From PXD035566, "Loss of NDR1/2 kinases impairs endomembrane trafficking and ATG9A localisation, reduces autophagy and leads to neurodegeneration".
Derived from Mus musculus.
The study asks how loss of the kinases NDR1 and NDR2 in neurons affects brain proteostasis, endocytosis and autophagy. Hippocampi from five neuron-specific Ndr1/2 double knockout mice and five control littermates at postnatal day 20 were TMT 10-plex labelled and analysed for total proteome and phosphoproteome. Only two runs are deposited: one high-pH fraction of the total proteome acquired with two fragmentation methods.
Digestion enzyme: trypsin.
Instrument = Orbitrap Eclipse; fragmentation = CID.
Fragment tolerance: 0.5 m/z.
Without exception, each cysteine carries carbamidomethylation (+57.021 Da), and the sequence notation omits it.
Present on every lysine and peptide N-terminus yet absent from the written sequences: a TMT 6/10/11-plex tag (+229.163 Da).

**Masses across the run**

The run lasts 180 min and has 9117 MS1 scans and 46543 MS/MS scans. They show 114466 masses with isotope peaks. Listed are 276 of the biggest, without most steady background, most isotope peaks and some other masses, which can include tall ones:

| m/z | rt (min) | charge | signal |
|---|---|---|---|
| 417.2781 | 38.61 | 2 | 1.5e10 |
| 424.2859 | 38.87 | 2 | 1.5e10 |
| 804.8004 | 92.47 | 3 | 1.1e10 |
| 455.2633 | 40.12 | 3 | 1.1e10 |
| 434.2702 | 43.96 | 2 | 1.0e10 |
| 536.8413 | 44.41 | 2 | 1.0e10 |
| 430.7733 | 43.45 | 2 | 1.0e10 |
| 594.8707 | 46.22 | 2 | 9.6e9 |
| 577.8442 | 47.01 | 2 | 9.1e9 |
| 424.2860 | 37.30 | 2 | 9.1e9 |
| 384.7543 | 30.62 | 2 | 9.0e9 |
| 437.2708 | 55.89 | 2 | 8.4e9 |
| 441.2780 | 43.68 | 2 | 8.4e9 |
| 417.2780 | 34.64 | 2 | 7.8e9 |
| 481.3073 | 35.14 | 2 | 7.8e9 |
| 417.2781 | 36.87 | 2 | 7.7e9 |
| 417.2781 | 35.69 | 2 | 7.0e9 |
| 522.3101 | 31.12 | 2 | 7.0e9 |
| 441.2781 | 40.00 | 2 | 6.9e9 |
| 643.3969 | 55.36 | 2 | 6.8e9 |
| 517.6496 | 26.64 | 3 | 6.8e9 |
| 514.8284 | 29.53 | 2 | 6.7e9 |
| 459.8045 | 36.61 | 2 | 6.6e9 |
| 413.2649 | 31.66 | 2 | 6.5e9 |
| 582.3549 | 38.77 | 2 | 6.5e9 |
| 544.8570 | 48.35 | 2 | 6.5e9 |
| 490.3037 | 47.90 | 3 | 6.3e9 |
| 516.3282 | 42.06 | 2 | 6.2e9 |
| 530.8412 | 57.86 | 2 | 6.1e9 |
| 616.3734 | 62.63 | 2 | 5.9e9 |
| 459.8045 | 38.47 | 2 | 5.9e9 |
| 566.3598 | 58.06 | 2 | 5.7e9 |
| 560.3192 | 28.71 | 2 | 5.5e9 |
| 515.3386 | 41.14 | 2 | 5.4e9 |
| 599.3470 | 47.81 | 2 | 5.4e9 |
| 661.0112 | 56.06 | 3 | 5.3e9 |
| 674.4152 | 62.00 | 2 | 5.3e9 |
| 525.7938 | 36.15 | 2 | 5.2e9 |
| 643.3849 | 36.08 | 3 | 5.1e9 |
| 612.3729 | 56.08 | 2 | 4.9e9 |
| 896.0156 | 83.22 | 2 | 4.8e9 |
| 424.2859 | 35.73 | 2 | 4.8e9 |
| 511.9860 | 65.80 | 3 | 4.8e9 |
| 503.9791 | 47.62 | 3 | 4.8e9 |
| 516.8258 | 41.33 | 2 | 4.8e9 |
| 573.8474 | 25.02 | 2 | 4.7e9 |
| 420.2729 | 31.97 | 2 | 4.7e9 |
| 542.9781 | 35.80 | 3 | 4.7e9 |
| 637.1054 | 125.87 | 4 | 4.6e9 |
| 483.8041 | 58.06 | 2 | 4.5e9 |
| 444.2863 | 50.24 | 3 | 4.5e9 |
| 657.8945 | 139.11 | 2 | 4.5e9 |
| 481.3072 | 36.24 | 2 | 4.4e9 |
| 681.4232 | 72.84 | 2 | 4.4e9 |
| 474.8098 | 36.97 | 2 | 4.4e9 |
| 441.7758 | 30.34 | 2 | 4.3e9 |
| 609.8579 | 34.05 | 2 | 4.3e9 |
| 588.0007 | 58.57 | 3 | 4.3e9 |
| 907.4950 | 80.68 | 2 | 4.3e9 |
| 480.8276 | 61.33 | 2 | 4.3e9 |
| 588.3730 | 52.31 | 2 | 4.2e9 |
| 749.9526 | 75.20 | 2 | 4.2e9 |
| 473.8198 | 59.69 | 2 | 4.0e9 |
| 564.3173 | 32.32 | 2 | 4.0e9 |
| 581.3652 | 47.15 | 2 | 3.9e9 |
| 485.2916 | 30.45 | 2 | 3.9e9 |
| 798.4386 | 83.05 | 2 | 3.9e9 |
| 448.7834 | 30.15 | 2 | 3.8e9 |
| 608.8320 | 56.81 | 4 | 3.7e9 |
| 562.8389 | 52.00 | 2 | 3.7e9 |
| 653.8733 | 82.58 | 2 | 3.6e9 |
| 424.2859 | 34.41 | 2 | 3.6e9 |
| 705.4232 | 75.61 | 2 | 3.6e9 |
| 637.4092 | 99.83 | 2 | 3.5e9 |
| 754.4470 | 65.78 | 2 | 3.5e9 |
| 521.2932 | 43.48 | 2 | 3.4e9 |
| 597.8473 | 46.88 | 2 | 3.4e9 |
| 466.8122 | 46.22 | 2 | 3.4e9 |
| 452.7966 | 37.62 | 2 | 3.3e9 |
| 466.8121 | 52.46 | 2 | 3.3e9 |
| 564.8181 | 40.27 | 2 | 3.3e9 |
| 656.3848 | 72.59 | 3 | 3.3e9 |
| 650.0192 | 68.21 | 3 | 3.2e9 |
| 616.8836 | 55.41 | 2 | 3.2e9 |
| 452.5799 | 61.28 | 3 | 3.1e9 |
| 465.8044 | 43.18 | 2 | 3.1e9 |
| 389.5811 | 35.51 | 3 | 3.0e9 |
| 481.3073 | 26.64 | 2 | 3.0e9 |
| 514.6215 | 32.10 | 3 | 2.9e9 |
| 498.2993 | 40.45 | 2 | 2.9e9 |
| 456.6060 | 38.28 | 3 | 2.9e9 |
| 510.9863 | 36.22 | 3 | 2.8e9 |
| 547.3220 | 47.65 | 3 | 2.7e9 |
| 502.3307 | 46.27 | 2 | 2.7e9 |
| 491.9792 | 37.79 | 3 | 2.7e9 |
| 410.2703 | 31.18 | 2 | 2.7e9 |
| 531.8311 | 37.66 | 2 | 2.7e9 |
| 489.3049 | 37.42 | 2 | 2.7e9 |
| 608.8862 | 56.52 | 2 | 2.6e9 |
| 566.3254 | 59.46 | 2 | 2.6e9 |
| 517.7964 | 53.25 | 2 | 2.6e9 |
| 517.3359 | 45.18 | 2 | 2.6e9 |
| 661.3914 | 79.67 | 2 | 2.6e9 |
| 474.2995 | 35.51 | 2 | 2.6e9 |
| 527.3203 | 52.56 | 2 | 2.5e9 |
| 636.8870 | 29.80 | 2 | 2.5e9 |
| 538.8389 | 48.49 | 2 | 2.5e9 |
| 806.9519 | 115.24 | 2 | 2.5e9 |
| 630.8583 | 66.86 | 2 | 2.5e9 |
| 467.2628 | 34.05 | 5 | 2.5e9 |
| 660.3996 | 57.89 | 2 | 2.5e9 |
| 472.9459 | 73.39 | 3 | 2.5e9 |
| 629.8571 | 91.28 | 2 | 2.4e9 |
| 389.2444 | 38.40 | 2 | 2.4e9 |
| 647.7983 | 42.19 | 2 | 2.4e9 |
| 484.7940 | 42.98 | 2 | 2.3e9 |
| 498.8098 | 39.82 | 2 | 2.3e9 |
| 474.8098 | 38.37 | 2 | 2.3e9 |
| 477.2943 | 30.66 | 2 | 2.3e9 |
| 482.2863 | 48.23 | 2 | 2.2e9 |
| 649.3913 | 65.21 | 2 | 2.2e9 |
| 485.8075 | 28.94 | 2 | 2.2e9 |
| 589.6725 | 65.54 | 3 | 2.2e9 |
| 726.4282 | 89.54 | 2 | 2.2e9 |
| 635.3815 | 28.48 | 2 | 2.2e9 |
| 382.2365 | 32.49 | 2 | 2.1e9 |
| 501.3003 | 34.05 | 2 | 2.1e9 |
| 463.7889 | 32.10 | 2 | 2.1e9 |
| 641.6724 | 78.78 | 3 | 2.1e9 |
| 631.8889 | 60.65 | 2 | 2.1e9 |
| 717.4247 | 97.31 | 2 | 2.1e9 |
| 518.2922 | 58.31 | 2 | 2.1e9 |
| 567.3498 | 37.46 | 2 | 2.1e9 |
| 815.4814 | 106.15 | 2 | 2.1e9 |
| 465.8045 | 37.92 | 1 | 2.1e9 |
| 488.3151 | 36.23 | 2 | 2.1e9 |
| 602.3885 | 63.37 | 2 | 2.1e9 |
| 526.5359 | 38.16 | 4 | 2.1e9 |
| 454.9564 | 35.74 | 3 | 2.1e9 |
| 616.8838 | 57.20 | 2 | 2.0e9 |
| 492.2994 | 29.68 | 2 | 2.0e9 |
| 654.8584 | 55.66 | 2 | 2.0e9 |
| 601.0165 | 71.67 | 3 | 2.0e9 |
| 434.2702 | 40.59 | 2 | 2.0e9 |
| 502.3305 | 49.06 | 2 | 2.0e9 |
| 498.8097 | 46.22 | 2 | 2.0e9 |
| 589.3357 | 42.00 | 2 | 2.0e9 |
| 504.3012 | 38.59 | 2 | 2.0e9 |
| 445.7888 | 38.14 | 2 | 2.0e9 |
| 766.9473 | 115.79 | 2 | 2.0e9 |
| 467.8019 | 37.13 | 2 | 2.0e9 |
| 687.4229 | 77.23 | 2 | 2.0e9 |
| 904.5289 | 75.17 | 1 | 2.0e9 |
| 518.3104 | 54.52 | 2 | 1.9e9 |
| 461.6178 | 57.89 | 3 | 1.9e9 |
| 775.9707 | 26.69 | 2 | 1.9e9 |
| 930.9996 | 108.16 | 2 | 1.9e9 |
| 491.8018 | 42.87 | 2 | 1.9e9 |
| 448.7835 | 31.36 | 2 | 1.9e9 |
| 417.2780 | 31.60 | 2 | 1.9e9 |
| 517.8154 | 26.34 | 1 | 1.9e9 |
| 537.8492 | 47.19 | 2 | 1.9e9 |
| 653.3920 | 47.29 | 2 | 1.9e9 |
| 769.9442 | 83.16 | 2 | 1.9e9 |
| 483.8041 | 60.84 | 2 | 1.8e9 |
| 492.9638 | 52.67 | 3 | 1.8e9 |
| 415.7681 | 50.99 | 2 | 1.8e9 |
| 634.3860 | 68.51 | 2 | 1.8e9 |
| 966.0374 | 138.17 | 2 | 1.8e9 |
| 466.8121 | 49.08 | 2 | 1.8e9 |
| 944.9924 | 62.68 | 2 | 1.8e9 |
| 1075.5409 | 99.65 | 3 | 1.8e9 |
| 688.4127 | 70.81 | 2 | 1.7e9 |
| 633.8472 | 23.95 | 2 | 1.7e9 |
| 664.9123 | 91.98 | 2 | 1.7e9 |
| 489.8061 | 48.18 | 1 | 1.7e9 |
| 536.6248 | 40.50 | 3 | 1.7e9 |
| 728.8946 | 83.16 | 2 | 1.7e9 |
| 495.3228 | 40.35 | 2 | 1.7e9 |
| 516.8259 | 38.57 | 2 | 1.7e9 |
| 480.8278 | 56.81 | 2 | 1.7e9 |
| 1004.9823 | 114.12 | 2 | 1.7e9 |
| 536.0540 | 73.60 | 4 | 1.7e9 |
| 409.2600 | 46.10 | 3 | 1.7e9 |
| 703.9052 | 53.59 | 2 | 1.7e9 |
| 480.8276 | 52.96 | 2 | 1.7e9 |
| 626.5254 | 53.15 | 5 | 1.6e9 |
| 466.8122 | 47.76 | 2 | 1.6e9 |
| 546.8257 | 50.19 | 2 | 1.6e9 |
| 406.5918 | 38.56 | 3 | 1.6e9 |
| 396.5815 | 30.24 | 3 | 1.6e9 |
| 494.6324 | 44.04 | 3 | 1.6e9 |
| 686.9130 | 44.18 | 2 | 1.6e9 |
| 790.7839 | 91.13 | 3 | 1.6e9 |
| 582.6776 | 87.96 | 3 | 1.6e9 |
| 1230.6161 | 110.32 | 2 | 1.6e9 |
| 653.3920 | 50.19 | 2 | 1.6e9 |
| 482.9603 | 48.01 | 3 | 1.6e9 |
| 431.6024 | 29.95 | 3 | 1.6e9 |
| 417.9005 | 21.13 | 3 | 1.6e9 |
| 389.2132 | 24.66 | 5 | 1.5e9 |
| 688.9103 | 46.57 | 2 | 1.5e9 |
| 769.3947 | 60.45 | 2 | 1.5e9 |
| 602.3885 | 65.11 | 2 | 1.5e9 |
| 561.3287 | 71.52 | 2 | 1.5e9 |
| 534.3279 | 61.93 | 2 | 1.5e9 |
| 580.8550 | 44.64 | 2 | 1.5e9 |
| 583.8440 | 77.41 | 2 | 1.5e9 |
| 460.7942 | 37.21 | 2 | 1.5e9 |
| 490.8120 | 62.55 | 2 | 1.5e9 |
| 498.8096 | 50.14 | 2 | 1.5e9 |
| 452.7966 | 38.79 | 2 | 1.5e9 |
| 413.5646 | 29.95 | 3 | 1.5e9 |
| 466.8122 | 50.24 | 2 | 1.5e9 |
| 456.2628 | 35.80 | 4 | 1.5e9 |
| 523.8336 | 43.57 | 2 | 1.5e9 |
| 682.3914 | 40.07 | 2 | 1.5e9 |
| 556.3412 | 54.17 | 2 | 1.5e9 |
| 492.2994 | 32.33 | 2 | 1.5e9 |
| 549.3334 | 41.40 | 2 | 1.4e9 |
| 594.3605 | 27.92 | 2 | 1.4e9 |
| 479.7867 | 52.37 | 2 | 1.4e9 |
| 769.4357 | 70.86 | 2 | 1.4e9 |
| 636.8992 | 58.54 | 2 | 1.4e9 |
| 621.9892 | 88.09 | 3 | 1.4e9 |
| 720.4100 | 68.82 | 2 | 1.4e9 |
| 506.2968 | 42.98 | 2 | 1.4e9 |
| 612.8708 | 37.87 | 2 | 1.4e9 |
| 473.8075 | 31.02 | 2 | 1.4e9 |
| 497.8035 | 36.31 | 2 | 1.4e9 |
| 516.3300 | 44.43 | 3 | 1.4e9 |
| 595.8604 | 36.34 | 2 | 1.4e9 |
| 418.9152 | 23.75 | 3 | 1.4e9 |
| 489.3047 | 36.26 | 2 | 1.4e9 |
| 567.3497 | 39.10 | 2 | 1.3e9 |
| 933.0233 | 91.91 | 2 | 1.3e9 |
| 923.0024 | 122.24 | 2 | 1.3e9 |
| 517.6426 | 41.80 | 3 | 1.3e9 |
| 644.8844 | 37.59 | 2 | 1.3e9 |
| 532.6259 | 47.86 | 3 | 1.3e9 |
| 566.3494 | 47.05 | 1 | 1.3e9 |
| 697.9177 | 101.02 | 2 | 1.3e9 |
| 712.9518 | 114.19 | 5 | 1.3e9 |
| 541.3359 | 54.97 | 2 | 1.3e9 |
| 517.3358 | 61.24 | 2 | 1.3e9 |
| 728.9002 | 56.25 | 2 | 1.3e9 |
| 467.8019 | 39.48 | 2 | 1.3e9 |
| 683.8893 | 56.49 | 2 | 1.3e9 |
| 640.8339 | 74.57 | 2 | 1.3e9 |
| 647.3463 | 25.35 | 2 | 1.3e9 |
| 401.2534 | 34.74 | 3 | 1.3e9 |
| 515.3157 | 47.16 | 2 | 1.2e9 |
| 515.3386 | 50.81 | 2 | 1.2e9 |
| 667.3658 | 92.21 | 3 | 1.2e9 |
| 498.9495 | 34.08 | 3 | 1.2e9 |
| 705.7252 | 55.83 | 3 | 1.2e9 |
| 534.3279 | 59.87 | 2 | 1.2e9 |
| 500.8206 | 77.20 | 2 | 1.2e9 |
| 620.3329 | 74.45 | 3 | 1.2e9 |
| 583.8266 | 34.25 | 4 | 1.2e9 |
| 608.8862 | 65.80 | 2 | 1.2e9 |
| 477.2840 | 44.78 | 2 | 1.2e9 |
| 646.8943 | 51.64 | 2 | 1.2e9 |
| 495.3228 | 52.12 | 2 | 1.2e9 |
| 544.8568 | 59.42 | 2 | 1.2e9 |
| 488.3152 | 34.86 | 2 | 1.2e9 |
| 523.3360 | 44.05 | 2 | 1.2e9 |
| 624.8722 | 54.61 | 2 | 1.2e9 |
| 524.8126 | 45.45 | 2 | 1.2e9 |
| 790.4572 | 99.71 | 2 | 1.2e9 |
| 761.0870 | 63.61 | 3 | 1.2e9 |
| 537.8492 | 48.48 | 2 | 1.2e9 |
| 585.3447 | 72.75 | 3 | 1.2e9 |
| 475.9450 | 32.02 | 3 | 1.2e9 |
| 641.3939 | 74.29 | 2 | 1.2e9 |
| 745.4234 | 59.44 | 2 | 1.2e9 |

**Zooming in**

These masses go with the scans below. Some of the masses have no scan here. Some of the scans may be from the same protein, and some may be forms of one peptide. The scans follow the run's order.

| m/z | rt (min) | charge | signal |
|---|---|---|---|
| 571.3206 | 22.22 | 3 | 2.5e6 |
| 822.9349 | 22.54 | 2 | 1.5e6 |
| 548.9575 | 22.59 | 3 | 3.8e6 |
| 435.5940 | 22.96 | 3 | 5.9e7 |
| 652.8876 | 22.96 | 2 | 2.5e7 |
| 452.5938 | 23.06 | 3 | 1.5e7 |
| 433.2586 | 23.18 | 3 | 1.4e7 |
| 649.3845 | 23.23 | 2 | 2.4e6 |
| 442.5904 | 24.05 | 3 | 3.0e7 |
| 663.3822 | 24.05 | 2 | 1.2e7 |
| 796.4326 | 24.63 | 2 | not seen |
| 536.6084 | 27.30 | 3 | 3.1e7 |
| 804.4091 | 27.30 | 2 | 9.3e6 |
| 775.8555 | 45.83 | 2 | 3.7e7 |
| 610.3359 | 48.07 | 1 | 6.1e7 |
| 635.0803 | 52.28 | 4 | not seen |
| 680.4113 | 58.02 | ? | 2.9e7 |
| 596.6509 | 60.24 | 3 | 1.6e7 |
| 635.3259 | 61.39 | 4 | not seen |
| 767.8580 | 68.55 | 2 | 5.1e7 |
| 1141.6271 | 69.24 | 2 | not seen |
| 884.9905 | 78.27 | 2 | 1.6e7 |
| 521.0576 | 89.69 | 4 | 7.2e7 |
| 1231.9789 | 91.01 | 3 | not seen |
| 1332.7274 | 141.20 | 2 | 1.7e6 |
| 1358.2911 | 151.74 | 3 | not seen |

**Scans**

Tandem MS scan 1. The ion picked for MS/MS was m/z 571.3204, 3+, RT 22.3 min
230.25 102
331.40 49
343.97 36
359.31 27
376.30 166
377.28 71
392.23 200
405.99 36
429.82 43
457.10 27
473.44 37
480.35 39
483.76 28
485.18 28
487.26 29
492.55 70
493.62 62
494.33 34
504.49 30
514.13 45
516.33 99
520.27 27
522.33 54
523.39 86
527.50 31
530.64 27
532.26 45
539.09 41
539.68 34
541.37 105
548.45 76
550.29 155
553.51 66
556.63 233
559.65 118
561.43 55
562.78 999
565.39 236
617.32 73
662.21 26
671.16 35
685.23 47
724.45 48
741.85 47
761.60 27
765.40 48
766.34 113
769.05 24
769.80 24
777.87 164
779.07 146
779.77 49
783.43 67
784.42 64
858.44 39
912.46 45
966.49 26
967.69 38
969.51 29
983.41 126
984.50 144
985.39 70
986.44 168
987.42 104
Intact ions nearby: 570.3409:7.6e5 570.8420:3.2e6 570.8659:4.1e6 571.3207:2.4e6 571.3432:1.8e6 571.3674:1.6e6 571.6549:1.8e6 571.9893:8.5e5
Interpreted peaks:
m/z 376.30: y1 +K
m/z 520.27: y3 +SG
m/z 617.32: y4 +P
m/z 858.44: y7 +PGS
m/z 429.82: y7++
m/z 480.35: y8++ +T
m/z 565.39: parent-H2O+++
Proposed sequence: TERHTPGSPSGK
Estimated confidence: good
Source protein: Ankyrin-2 (Ank2, Q8C8R3)

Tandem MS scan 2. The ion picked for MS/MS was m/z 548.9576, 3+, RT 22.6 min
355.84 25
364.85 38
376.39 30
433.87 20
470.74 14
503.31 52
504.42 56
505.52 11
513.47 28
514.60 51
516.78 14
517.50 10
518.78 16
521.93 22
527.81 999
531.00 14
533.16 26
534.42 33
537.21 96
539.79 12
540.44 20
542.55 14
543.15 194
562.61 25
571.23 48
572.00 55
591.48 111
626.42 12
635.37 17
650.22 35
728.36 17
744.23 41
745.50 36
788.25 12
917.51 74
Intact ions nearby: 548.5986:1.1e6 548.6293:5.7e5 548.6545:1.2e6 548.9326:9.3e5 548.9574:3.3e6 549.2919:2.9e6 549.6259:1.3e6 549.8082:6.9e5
Interpreted peaks:
m/z 376.39: y1 +K
m/z 504.42: y2 +Q
m/z 591.48: y3 +S
m/z 364.85: y4++ +H
m/z 572.00: y8++
m/z 503.31: b3 +GSE
m/z 917.51: b7
m/z 527.81: b8++ +H
m/z 543.15: parent-H2O+++
m/z 505.52: y2 isotope
Proposed sequence: GSEPSTEHSQK
Estimated confidence: firm
Source protein: Ankyrin-2 (Ank2, Q8C8R3)

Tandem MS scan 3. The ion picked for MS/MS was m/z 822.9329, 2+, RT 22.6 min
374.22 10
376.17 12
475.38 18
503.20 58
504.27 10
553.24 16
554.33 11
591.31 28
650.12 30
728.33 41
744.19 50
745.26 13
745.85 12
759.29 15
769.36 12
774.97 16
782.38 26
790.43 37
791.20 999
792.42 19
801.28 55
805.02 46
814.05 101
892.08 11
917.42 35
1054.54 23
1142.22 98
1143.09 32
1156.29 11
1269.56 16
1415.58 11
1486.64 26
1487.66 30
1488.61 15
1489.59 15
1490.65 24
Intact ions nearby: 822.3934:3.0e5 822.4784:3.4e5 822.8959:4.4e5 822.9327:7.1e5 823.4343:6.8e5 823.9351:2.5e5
Same neutral mass as scan 2, in a different charge state and at about the same time. Shared peaks include that scan's b3, b7 and y3.
Interpreted peaks:
m/z 591.31: y3 +SQK
m/z 728.33: y4 +H
m/z 374.22: b2 +GS
m/z 503.20: b3 +E
m/z 917.42: b7
m/z 1054.54: b8 +H
m/z 1269.56: b10 +SQ
m/z 814.05: parent-H2O++
Proposed sequence: GSEPSTEHSQK
Estimated confidence: firm
Source protein: Ankyrin-2 (Ank2, Q8C8R3)

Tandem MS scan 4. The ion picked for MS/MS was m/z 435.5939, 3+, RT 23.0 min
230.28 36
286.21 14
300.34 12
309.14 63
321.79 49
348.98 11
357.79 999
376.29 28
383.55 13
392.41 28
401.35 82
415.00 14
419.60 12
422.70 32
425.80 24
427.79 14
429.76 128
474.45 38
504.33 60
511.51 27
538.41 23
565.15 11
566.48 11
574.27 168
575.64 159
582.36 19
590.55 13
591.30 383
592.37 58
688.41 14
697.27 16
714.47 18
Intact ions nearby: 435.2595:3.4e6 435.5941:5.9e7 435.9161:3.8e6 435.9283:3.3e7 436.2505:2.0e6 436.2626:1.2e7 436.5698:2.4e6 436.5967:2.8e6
Interpreted peaks:
m/z 376.29: y1 +K
m/z 504.33: y3 +AG
m/z 591.30: y4 +S
m/z 357.79: b5++
m/z 401.35: b6++ +S
m/z 574.27: y4-NH3
m/z 392.41: b6-H2O++
m/z 429.76: parent-H2O+++
m/z 592.37: y4 isotope
Proposed sequence: RAAADSAGK
Estimated confidence: firm
Source protein: Ankyrin-2 (Ank2, Q8C8R3)

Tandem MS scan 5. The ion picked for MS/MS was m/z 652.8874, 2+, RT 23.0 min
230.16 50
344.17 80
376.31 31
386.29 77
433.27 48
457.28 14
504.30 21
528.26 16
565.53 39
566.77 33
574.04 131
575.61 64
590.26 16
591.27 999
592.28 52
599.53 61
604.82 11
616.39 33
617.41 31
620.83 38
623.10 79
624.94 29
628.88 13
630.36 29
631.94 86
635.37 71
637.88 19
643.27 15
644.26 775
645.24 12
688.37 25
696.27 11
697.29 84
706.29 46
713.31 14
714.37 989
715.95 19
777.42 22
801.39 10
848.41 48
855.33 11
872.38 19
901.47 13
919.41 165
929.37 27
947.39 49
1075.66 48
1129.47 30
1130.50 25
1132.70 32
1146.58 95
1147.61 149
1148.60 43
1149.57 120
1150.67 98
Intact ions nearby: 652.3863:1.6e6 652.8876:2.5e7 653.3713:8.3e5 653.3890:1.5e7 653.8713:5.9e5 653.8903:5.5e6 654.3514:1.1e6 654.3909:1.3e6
Same neutral mass as scan 4, at another charge and at about the same time. Recurring here: that scan's y1, y3 and y4.
Interpreted peaks:
m/z 376.31: y1 +K
m/z 433.27: y2 +G
m/z 504.30: y3 +A
m/z 591.27: y4 +S
m/z 706.29: y5 +D
m/z 777.42: y6 +A
m/z 848.41: y7 +A
m/z 919.41: y8 +A
m/z 386.29: b1 +R
m/z 599.53: b4 +AAA
m/z 714.37: b5 +D
m/z 801.39: b6 +S
m/z 929.37: b8 +AG
m/z 688.37: y5-H2O
m/z 697.29: b5-NH3
m/z 644.26: parent-H2O++
m/z 592.28: y4 isotope
Proposed sequence: RAAADSAGK
Estimated confidence: firm
Source protein: Ankyrin-2 (Ank2, Q8C8R3)

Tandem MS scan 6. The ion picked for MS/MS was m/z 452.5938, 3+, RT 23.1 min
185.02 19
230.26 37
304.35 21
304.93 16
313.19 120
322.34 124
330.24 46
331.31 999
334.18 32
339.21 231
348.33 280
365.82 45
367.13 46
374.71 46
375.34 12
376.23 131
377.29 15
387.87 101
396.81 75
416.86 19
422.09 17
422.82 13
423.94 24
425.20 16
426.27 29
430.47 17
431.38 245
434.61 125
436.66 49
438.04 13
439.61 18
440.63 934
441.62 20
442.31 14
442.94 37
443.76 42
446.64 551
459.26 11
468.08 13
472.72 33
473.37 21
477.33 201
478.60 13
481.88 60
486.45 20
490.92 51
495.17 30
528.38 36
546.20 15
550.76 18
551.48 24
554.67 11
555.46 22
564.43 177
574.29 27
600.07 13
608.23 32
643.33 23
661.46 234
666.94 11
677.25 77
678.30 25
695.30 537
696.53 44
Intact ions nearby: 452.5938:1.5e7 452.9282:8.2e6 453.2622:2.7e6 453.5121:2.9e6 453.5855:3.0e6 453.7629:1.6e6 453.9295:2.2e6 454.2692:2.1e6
Interpreted peaks:
m/z 376.23: y1 +K
m/z 477.33: y2 +T
m/z 564.43: y3 +S
m/z 661.46: y4 +P
m/z 331.31: y4++
m/z 374.71: y5++ +S
m/z 367.13: b1 +H
m/z 551.48: b3 +SP
m/z 608.23: b4 +G
m/z 695.30: b5 +S
m/z 348.33: b5++
m/z 396.81: b6++ +P
m/z 440.63: b7++ +S
m/z 490.92: b8++ +T
m/z 322.34: y4-H2O++
m/z 387.87: b6-H2O++
m/z 431.38: b7-H2O++
m/z 426.27: a2
m/z 339.21: a1 or b5-H2O++
m/z 446.64: parent-H2O+++
m/z 377.29: y1 isotope
Proposed sequence: HSPGSPSTK
Estimated confidence: firm
Source protein: Ankyrin-2 (Ank2, Q8C8R3)

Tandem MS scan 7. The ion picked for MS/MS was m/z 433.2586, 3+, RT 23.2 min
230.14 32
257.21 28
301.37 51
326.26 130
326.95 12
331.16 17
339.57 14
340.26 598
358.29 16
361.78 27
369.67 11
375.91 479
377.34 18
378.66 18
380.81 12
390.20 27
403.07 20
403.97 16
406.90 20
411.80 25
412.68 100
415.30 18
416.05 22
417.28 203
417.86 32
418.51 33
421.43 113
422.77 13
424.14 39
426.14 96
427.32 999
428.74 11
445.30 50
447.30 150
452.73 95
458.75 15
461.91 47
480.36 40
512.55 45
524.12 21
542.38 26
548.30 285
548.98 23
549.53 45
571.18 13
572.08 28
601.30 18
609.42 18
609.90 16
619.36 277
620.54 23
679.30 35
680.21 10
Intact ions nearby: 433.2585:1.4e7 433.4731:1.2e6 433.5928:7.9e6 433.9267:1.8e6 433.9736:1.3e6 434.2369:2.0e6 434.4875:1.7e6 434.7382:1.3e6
Interpreted peaks:
m/z 447.30: y2 +AK
m/z 548.30: y3 +T
m/z 619.36: y4 +A
m/z 445.30: b3 +GAS
m/z 542.38: b4 +P
m/z 679.30: b5 +H
m/z 340.26: b5++
m/z 375.91: b6++ +A
m/z 426.14: b7++ +T
m/z 452.73: b8-H2O++
m/z 417.28: a3 or b7-H2O++
m/z 620.54: y4 isotope
m/z 680.21: b5 isotope
Proposed sequence: GASPHATAK
Estimated confidence: firm
Source protein: Ankyrin-2 (Ank2, Q8C8R3)

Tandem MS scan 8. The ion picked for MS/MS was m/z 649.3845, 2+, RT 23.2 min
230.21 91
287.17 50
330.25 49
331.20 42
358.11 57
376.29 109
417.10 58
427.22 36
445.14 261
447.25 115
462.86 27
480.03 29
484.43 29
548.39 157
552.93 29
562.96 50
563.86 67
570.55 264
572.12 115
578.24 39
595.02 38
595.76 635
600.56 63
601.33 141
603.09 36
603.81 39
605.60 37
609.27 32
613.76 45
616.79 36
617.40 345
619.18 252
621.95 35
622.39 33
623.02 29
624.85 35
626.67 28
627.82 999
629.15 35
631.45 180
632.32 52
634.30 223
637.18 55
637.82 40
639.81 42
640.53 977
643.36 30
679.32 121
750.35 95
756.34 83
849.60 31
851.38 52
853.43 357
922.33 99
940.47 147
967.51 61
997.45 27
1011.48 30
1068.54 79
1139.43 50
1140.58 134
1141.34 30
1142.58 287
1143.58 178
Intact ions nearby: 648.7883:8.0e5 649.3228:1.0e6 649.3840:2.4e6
Same neutral mass as scan 7, in a different charge state and at about the same time. The peaks in common include that scan's b3, b5, y2, y3 and y4.
Interpreted peaks:
m/z 376.29: y1 +K
m/z 447.25: y2 +A
m/z 548.39: y3 +T
m/z 619.18: y4 +A
m/z 756.34: y5 +H
m/z 853.43: y6 +P
m/z 940.47: y7 +S
m/z 1011.48: y8 +A
m/z 287.17: b1 +G
m/z 445.14: b3 +AS
m/z 679.32: b5 +PH
m/z 750.35: b6 +A
m/z 851.38: b7 +T
m/z 922.33: b8 +A
m/z 601.33: y4-H2O
m/z 330.25: a2
m/z 417.10: a3
m/z 640.53: parent-H2O++
Proposed sequence: GASPHATAK
Estimated confidence: firm
Source protein: Ankyrin-2 (Ank2, Q8C8R3)

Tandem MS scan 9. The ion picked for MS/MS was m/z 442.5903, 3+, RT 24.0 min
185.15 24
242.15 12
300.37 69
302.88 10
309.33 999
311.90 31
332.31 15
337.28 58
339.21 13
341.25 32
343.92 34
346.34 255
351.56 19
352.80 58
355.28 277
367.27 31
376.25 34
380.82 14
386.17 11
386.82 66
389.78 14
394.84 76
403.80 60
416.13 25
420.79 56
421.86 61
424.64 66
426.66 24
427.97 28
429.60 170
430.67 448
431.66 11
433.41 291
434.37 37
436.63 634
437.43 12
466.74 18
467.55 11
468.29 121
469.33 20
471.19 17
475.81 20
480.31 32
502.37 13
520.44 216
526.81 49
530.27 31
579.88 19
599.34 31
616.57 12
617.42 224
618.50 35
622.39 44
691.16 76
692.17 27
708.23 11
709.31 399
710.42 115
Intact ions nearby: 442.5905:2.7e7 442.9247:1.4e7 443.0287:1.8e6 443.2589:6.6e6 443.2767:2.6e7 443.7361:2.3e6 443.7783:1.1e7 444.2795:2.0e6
Against scan 1, the neutral mass is about 386.19 Da lighter. Shared peaks include scan 1's y1, y3, y4, y7++ and y8++.
Interpreted peaks:
m/z 376.25: y1 +K
m/z 433.41: y2 +G
m/z 520.44: y3 +S
m/z 617.42: y4 +P
m/z 309.33: y4++
m/z 352.80: y5++ +S
m/z 429.60: y7++ +PG
m/z 480.31: y8++ +T
m/z 367.27: b1 +H
m/z 468.29: b2 +T
m/z 622.39: b4 +PG
m/z 311.90: b4++
m/z 709.31: b5 +S
m/z 355.28: b5++
m/z 403.80: b6++ +P
m/z 346.34: b5-H2O++
m/z 436.63: parent-H2O+++
m/z 434.37: y2 isotope
m/z 469.33: b2 isotope
m/z 618.50: y4 isotope
m/z 710.42: b5 isotope
Proposed sequence: HTPGSPSGK
Estimated confidence: firm
Source protein: Ankyrin-2 (Ank2, Q8C8R3)

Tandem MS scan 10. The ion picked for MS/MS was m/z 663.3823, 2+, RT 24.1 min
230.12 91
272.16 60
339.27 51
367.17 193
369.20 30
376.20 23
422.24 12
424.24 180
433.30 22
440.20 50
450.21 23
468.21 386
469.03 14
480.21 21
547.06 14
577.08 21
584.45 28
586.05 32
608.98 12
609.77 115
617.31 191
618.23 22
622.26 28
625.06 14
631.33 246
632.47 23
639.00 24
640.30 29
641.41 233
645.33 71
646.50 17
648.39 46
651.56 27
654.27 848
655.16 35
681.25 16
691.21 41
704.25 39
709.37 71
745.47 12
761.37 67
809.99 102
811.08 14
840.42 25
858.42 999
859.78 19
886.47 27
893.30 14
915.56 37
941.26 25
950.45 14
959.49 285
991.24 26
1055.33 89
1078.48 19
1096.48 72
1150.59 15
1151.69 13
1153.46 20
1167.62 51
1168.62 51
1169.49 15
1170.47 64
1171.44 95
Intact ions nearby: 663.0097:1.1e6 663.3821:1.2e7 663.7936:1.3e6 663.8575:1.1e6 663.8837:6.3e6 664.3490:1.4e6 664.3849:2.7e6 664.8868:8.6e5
Same neutral mass as scan 9, in a different charge state and at about the same time. Shared peaks include that scan's b1, b2, b4, b5, y1, y2, y4 and y8++.
Interpreted peaks:
m/z 376.20: y1 +K
m/z 433.30: y2 +G
m/z 617.31: y4 +PS
m/z 761.37: y6 +GS
m/z 858.42: y7 +P
m/z 959.49: y8 +T
m/z 480.21: y8++
m/z 367.17: b1 +H
m/z 468.21: b2 +T
m/z 622.26: b4 +PG
m/z 709.37: b5 +S
m/z 950.45: b8 +PSG
m/z 840.42: y7-H2O
m/z 450.21: b2-H2O
m/z 339.27: a1
m/z 440.20: a2
m/z 654.27: parent-H2O++
m/z 469.03: b2 isotope
m/z 618.23: y4 isotope
Proposed sequence: HTPGSPSGK
Estimated confidence: firm
Source protein: Ankyrin-2 (Ank2, Q8C8R3)

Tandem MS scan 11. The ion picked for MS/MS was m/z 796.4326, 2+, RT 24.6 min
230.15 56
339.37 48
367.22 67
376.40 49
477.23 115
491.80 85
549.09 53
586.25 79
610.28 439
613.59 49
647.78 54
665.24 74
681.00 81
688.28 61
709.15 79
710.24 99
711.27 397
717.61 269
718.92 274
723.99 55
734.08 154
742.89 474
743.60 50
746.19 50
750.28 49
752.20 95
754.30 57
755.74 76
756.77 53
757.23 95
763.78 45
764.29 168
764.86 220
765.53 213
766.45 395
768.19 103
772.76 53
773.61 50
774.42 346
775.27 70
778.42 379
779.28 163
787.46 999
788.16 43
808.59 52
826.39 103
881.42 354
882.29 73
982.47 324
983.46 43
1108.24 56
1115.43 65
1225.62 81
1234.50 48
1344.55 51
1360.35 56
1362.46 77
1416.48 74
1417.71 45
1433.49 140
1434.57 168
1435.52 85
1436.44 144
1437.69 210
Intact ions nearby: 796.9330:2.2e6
Interpreted peaks:
m/z 376.40: y1 +K
m/z 711.27: y4 +AYT
m/z 826.39: y5 +D
m/z 982.47: y6 +R
m/z 491.80: y6++
m/z 1225.62: y9 +GAD
m/z 367.22: b1 +H
m/z 610.28: b4 +GAD
m/z 766.45: b5 +R
m/z 881.42: b6 +D
m/z 1115.43: b8 +AY
m/z 477.23: y2 or b3-H2O
m/z 787.46: parent-H2O++
m/z 882.29: b6 isotope
m/z 983.46: y6 isotope
Proposed sequence: HGADRDAYTK
Estimated confidence: firm
Source protein: Ankyrin-2 (Ank2, Q8C8R3)

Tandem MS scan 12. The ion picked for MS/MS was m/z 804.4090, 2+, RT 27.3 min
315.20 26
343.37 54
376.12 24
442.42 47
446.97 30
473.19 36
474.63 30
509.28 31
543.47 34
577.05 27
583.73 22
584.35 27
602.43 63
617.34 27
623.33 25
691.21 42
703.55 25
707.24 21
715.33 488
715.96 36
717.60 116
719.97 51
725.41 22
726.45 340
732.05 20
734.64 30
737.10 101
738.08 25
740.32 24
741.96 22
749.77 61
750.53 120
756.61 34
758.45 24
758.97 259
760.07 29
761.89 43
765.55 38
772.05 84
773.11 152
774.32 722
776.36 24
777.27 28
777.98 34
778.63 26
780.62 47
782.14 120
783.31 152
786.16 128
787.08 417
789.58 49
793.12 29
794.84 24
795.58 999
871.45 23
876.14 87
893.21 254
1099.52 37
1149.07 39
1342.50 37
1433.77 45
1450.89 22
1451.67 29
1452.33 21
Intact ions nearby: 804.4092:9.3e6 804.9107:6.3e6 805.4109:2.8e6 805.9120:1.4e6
Interpreted peaks:
m/z 509.28: y4
m/z 623.33: y5 +N
m/z 737.10: y6 +N
m/z 893.21: y7 +R
m/z 583.73: y10++ +TGD
m/z 343.37: b1 +L
m/z 442.42: b2 +V
m/z 543.47: b3 +T
m/z 715.33: b5 +GD
m/z 871.45: b6 +R
m/z 1099.52: b8 +NN
m/z 1433.77: b11 +SSC
m/z 717.60: b11++
m/z 315.20: a1
m/z 795.58: parent-H2O++
m/z 738.08: y6 isotope
Proposed sequence: LVTGDRNNSSCR
Estimated confidence: firm
Source protein: Gap junction alpha-1 protein (Gja1, P23242)

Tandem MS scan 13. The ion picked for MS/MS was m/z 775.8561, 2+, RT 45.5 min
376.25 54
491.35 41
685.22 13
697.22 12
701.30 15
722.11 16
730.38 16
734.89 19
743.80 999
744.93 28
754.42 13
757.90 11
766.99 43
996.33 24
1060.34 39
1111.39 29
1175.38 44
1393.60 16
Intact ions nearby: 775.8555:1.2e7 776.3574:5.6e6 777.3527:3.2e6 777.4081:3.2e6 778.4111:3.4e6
Interpreted peaks:
m/z 376.25: y1 +K
m/z 491.35: y2 +D
m/z 697.22: b3 +CFC
m/z 1060.34: b6 +M(ox)TD
m/z 1175.38: b7 +D
m/z 996.33: y6-H2O
m/z 766.99: parent-H2O++
Proposed sequence: CFCM(ox)TDDK
Estimated confidence: good
Source protein: Ankyrin-2 (Ank2, Q8C8R3)

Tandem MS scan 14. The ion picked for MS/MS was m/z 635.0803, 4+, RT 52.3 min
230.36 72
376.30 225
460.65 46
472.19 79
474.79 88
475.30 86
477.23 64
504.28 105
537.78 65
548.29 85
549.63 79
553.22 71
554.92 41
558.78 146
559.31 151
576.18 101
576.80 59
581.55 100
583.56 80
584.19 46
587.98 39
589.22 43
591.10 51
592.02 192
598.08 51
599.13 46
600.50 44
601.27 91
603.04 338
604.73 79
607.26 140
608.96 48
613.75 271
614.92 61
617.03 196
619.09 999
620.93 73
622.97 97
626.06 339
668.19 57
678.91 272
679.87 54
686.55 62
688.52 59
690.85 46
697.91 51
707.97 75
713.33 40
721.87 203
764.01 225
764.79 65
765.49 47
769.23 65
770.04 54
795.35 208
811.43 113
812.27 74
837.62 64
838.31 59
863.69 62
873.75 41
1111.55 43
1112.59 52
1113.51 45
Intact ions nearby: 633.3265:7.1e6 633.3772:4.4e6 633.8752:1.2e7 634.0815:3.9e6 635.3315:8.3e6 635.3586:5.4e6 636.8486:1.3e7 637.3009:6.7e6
Interpreted peaks:
m/z 376.30: y1 +K
m/z 475.30: y2 +V
m/z 721.87: y11++
m/z 795.35: y12++ +M(ox)
m/z 601.27: b4
m/z 811.43: b6 +PL
m/z 474.79: b7++ +H
m/z 548.29: b8++ +M(ox)
m/z 619.09: b10++ +AA
m/z 592.02: b15+++
m/z 812.27: b6 isotope
Proposed sequence: NGLSPLHM(ox)AAQGDHVECVK
Estimated confidence: firm
Source protein: Ankyrin-2 (Ank2, Q8C8R3)

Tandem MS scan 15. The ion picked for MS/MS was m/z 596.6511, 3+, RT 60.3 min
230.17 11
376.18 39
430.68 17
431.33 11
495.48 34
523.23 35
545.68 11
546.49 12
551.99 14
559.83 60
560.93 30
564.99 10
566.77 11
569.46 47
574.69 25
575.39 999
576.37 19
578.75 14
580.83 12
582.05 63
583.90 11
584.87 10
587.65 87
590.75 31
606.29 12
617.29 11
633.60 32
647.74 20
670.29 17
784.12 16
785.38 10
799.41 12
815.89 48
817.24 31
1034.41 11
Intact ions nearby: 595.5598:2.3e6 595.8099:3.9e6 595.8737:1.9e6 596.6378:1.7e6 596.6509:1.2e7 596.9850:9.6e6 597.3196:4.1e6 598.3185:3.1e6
Interpreted peaks:
m/z 376.18: y1 +K
m/z 523.23: y2 +F
m/z 495.48: b6++
m/z 559.83: b7++ +E
m/z 633.60: b8++ +M(ox)
m/z 590.75: parent-H2O+++
Proposed sequence: RFTPEEEM(ox)FK
Estimated confidence: good
Source protein: Ankyrin-2 (Ank2, Q8C8R3)

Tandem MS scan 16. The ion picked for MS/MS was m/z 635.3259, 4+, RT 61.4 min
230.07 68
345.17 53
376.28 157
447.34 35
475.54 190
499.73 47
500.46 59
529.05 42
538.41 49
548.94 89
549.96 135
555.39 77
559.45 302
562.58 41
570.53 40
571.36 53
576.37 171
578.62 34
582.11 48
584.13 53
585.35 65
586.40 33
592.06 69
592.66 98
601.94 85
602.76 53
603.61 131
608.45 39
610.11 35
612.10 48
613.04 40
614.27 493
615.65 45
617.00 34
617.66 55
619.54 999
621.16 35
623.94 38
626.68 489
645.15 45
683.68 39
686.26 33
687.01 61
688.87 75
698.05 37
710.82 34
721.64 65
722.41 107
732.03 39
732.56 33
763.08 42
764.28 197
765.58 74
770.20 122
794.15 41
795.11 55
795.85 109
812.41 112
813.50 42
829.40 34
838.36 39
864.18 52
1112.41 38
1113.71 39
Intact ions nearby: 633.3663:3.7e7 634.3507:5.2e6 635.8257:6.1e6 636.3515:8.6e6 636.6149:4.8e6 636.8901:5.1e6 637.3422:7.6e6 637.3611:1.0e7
Interpreted peaks:
m/z 376.28: y1 +K
m/z 764.28: y4 +ECV
m/z 686.26: y10++
m/z 795.85: y12++ +M(ox)A
m/z 576.37: y13+++ +H
m/z 614.27: y14+++ +L
m/z 345.17: b1 +N(deam)
m/z 812.41: b6
m/z 548.94: b8++ +HM(ox)
m/z 619.54: b10++ +AA
m/z 770.20: b13++ +QGD
m/z 838.36: b14++ +H
m/z 559.45: b14+++
m/z 592.66: b15+++ +V
m/z 813.50: b6 isotope
Proposed sequence: N(deam)GLSPLHM(ox)AAQGDHVECVK
Estimated confidence: good
Source protein: Ankyrin-2 (Ank2, Q8C8R3)

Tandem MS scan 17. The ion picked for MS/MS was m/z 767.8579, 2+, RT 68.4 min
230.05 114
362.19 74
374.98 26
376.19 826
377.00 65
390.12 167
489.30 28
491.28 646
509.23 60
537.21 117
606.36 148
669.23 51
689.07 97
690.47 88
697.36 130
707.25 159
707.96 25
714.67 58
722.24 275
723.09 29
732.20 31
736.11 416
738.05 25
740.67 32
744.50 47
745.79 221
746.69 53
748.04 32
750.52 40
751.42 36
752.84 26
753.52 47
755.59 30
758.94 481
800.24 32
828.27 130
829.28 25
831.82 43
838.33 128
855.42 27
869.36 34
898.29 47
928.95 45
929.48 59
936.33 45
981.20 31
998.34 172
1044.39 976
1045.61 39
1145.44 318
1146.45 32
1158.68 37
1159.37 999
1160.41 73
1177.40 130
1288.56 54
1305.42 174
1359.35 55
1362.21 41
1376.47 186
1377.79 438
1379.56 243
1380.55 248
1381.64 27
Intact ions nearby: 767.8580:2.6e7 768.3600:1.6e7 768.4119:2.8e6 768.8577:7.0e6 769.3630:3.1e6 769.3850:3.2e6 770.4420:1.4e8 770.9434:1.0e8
Against scan 13, the neutral mass is about 16.00 Da lighter. The peaks in common include that scan's b3, y1 and y2. Moved by the same mass: that scan's b6 to 1044.39, b7 to 1159.37.
Interpreted peaks:
m/z 376.19: y1 +K
m/z 491.28: y2 +D
m/z 606.36: y3 +D
m/z 707.25: y4 +T
m/z 838.33: y5 +M
m/z 998.34: y6 +C
m/z 1145.44: y7 +F
m/z 390.12: b1 +C
m/z 537.21: b2 +F
m/z 697.36: b3 +C
m/z 828.27: b4 +M
m/z 1044.39: b6 +TD
m/z 1159.37: b7 +D
m/z 362.19: a1
m/z 509.23: a2
m/z 669.23: a3
m/z 800.24: a4
m/z 758.94: parent-H2O++
m/z 377.00: y1 isotope
m/z 829.28: b4 isotope
m/z 1146.45: y7 isotope
m/z 1160.41: b7 isotope
Proposed sequence: CFCMTDDK
Estimated confidence: firm
Source protein: Ankyrin-2 (Ank2, Q8C8R3)

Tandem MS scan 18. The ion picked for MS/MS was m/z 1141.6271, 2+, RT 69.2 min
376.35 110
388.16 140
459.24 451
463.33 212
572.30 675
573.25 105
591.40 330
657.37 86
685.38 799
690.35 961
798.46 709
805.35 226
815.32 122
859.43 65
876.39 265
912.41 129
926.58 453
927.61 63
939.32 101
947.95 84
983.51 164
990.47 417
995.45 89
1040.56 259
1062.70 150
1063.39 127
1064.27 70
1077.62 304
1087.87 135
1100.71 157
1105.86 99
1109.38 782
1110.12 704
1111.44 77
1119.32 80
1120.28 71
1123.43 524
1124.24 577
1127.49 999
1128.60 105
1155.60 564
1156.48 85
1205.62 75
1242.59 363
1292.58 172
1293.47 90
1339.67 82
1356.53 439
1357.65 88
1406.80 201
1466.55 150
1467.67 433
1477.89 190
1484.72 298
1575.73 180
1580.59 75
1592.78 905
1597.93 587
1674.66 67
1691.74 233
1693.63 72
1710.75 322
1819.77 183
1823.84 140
Interpreted peaks:
m/z 376.35: y1 +K
m/z 463.33: y2 +S
m/z 591.40: y3 +Q
m/z 690.35: y4 +V
m/z 805.35: y5 +D
m/z 876.39: y6 +A
m/z 990.47: y7 +N
m/z 1127.49: y8 +H
m/z 1242.59: y9 +D
m/z 1356.53: y10 +N
m/z 1484.72: y11 +Q
m/z 1597.93: y12 +L
m/z 1710.75: y13 +L
m/z 1823.84: y14 +L
m/z 912.41: y14++
m/z 947.95: y15++ +A
m/z 983.51: y16++ +A
m/z 388.16: b2 +SA
m/z 459.24: b3 +A
m/z 572.30: b4 +L
m/z 685.38: b5 +L
m/z 798.46: b6 +L
m/z 926.58: b7 +Q
m/z 1040.56: b8 +N
m/z 1155.60: b9 +D
m/z 1292.58: b10 +H
m/z 1406.80: b11 +N
m/z 1592.78: b13 +AD
m/z 1691.74: b14 +V
m/z 1819.77: b15 +Q
m/z 859.43: y6-NH3
m/z 1339.67: y10-NH3
m/z 1467.67: y11-NH3
m/z 1580.59: y12-NH3
m/z 1575.73: b13-NH3
m/z 1674.66: b14-NH3
m/z 657.37: a5
m/z 927.61: b7 isotope
m/z 1128.60: y8 isotope
m/z 1156.48: b9 isotope
m/z 1293.47: b10 isotope
m/z 1357.65: y10 isotope
Proposed sequence: SAALLLQNDHNADVQSK
Estimated confidence: firm
Source protein: Ankyrin-2 (Ank2, Q8C8R3)

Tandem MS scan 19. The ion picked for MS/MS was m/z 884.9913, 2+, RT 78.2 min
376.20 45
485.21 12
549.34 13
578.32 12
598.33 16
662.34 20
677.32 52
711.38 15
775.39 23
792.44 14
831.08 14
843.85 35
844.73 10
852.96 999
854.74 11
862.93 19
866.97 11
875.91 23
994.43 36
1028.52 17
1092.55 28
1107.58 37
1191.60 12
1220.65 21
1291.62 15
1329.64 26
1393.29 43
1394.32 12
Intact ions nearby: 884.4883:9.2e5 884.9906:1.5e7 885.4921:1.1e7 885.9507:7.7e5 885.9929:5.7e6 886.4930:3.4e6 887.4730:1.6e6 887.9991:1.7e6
Interpreted peaks:
m/z 376.20: y1 +K
m/z 578.32: y3 +SD
m/z 677.32: y4 +V
m/z 792.44: y5 +D
m/z 994.43: y7 +TT
m/z 1107.58: y8 +L
m/z 1220.65: y9 +I
m/z 662.34: b4
m/z 1092.55: b8
m/z 1191.60: b9 +V
m/z 875.91: parent-H2O++
Proposed sequence: M(ox)TAILTTDVSDK
Estimated confidence: firm
Source protein: Ankyrin-2 (Ank2, Q8C8R3)

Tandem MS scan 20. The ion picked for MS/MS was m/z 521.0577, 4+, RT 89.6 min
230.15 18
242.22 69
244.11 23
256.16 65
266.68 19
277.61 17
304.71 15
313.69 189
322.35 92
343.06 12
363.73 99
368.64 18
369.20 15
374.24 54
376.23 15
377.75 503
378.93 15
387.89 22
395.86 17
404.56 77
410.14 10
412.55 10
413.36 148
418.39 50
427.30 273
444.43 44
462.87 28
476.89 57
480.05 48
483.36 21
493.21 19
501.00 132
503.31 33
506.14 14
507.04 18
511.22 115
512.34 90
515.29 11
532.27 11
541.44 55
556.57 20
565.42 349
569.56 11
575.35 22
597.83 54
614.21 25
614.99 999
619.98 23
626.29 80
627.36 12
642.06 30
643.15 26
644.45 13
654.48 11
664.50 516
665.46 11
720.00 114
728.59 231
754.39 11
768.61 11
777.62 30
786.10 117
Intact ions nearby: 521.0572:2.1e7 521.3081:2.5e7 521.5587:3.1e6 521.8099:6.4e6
Interpreted peaks:
m/z 387.89: y4++
m/z 444.43: y5++ +L
m/z 501.00: y6++ +L
m/z 565.42: y7++ +E
m/z 614.99: y8++ +V
m/z 664.50: y9++ +V
m/z 728.59: y10++ +Q
m/z 786.10: y11++ +D
m/z 374.24: b2 +SG
m/z 511.22: b3 +H
m/z 256.16: b3++
m/z 626.29: b4 +D
m/z 313.69: b4++
m/z 377.75: b5++ +Q
m/z 427.30: b6++ +V
m/z 476.89: b7++ +V
m/z 541.44: b8++ +E
m/z 597.83: b9++ +L
m/z 483.36: a3
m/z 627.36: b4 isotope
Proposed sequence: SGHDQVVELLLERK
Estimated confidence: firm
Source protein: Ankyrin-2 (Ank2, Q8C8R3)

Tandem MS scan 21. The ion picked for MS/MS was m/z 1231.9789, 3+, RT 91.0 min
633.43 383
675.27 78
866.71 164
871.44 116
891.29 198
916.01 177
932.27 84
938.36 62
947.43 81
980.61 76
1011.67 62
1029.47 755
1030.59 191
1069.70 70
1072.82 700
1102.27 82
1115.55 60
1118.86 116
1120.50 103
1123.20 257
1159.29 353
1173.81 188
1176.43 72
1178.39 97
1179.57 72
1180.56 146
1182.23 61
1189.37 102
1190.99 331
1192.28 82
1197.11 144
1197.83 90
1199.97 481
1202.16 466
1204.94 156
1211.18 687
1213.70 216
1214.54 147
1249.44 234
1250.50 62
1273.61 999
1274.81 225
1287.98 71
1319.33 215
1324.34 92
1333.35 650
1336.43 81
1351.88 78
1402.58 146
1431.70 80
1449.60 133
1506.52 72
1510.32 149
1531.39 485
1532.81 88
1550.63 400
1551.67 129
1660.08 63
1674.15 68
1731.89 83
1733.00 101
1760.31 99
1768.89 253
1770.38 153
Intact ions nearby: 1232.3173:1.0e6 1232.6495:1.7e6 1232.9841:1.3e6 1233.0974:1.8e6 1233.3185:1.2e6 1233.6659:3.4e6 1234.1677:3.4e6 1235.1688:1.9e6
Interpreted peaks:
m/z 633.43: y4
m/z 1029.47: y8
m/z 1176.43: y9 +F
m/z 1273.61: y10 +P
m/z 1731.89: y12 +TK
m/z 866.71: y12++
m/z 916.01: y13++ +V
m/z 980.61: y14++ +E
m/z 1072.82: y16++ +PS
m/z 1123.20: y17++ +T
m/z 1287.98: y20++ +ESL
m/z 1351.88: y21++ +Q
m/z 1402.58: y22++ +T
m/z 1510.32: y24++ +SE
m/z 675.27: b4
m/z 891.29: b6 +SE
m/z 1120.50: b8 +TQ
m/z 1249.44: b9 +E
m/z 1336.43: b10 +S
m/z 1449.60: b11 +L
m/z 1550.63: b12 +T
m/z 1211.18: b18++
m/z 1333.35: b20++ +PF
m/z 1531.39: b24++
m/z 1660.08: b27++ +ASV
m/z 1202.16: b18-H2O++
m/z 1324.34: b20-H2O++
m/z 932.27: b15++ or y7
m/z 1030.59: y8 isotope
m/z 1250.50: b9 isotope
m/z 1551.67: b12 isotope
m/z 1733.00: y12 isotope
Proposed sequence: TQSESETQESLTPSEVTKPFPPSDASVK
Estimated confidence: firm
Source protein: Ankyrin-2 (Ank2, Q8C8R3)

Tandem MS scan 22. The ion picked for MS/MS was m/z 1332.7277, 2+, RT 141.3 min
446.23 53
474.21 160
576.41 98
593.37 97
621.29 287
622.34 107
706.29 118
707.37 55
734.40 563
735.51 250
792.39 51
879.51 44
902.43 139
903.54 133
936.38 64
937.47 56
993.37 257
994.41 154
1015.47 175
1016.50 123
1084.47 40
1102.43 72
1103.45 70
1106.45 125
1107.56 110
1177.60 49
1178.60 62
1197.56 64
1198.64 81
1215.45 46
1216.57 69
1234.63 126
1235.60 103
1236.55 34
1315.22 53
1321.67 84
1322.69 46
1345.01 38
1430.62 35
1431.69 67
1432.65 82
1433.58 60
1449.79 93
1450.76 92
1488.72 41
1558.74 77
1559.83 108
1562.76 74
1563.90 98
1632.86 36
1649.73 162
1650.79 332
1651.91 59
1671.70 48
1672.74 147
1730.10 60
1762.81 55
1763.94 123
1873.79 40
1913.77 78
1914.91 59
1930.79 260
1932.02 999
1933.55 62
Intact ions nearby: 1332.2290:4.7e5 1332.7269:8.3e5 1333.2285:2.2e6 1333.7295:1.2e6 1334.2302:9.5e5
Interpreted peaks:
m/z 576.41: y3 +SLK
m/z 792.39: y5 +SE
m/z 879.51: y6 +S
m/z 936.38: y7 +G
m/z 993.37: y8 +G
m/z 1106.45: y9 +L
m/z 1177.60: y10 +A
m/z 1234.63: y11 +G
m/z 1321.67: y12 +S
m/z 1449.79: y13 +Q
m/z 1562.76: y14 +L
m/z 1649.73: y15 +S
m/z 1762.81: y16 +L
m/z 1930.79: y18 +PA
m/z 474.21: b2 +DE
m/z 621.29: b3 +F
m/z 734.40: b4 +L
m/z 902.43: b6 +PA
m/z 1015.47: b7 +L
m/z 1102.43: b8 +S
m/z 1215.45: b9 +L
m/z 1430.62: b11 +QS
m/z 1558.74: b13 +GA
m/z 1671.70: b14 +L
m/z 1216.57: y11-H2O
m/z 1431.69: y13-H2O
m/z 1432.65: y13-NH3
m/z 1632.86: y15-NH3
m/z 1084.47: b8-H2O
m/z 1197.56: b9-H2O
m/z 1198.64: b9-NH3
m/z 446.23: a2
m/z 593.37: a3
m/z 706.29: a4
m/z 1932.02: a18
m/z 622.34: b3 isotope
m/z 735.51: b4 isotope
m/z 994.41: y8 isotope
m/z 1016.50: b7 isotope
m/z 1107.56: y9 isotope
m/z 1235.60: y11 isotope
m/z 1322.69: y12 isotope
m/z 1433.58: y13-NH3 isotope
m/z 1450.76: y13 isotope
Proposed sequence: DEFLPALSLQSGALGGSSESLK
Estimated confidence: firm
Source protein: Ankyrin-2 (Ank2, Q8C8R3)

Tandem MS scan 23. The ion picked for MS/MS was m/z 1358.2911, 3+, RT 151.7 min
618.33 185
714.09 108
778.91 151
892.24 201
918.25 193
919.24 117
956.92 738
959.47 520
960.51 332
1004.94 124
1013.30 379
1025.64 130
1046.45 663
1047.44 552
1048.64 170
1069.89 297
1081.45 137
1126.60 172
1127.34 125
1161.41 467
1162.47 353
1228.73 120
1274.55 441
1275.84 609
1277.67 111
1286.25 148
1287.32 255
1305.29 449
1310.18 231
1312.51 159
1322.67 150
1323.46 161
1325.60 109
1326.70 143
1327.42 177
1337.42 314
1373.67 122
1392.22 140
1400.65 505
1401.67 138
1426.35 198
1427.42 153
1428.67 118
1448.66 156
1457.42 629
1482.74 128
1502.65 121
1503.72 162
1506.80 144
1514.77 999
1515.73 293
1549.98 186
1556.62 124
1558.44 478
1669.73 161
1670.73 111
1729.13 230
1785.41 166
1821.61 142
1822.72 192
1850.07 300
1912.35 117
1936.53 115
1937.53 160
Interpreted peaks:
m/z 618.33: y3 +LEK
m/z 959.47: y6 +PED
m/z 1046.45: y7 +S
m/z 1161.41: y8 +D
m/z 1274.55: y9 +L
m/z 1373.67: y10 +V
m/z 1502.65: y11 +E
m/z 1821.61: y14 +GM(ox)D
m/z 918.25: b5
m/z 1426.35: b9
m/z 892.24: b12++ +ELN
m/z 1013.30: b14++ +EI
m/z 1069.89: b15++ +L
m/z 1126.60: b16++ +N
m/z 1228.73: b18++ +GM(ox)
m/z 1286.25: b19++ +D
m/z 1081.45: y17++ or b6
m/z 919.24: b5 isotope
m/z 960.51: y6 isotope
m/z 1047.44: y7 isotope
m/z 1162.47: y8 isotope
m/z 1427.42: b9 isotope
m/z 1822.72: y14 isotope
Proposed sequence: EHFCDYTEDELNEILNGM(ox)DEVLDSPEDLEK
Estimated confidence: firm
Source protein: Ankyrin-2 (Ank2, Q8C8R3)

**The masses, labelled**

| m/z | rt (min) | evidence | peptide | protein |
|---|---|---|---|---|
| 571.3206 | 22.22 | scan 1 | TERHTPGSPSGK | Ank2 |
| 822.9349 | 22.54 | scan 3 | GSEPSTEHSQK | Ank2 |
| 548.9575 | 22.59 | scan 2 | GSEPSTEHSQK | Ank2 |
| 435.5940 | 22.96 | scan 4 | RAAADSAGK | Ank2 |
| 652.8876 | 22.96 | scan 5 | RAAADSAGK | Ank2 |
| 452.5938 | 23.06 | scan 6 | HSPGSPSTK | Ank2 |
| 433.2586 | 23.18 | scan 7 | GASPHATAK | Ank2 |
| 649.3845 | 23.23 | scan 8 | GASPHATAK | Ank2 |
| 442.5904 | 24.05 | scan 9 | HTPGSPSGK | Ank2 |
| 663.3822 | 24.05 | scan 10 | HTPGSPSGK | Ank2 |
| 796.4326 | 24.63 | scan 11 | HGADRDAYTK | Ank2 |
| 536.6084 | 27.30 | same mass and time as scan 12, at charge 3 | LVTGDRNNSSCR | Gja1 |
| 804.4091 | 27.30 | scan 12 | LVTGDRNNSSCR | Gja1 |
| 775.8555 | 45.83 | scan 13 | CFCM(ox)TDDK | Ank2 |
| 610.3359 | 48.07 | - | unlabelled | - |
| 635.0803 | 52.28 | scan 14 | NGLSPLHM(ox)AAQGDHVECVK | Ank2 |
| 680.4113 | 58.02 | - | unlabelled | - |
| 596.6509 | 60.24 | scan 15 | RFTPEEEM(ox)FK | Ank2 |
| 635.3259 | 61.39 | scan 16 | N(deam)GLSPLHM(ox)AAQGDHVECVK | Ank2 |
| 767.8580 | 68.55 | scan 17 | CFCMTDDK | Ank2 |
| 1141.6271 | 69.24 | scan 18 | SAALLLQNDHNADVQSK | Ank2 |
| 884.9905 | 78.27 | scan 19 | M(ox)TAILTTDVSDK | Ank2 |
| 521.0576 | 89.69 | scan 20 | SGHDQVVELLLERK | Ank2 |
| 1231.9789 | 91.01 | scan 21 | TQSESETQESLTPSEVTKPFPPSDASVK | Ank2 |
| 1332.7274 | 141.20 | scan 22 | DEFLPALSLQSGALGGSSESLK | Ank2 |
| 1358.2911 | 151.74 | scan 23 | EHFCDYTEDELNEILNGM(ox)DEVLDSPEDLEK | Ank2 |

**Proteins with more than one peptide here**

- Scans 1, 2, 3, 4, 5, 6, 7, 8, 9, 10, 11, 13, 14, 15, 16, 17, 18, 19, 20, 21, 22 and 23: 16 peptides of Ankyrin-2 (Ank2, Q8C8R3). These scans cover residues 207-223, 309-322, 331-349, 586-594, 619-627, 717-726, 1074-1103, 1313-1320, 1484-1495, 1838-1846, 1858-1869, 2148-2169, 2262-2272, 2322-2349 and 2540-2549 of its 3898 residues.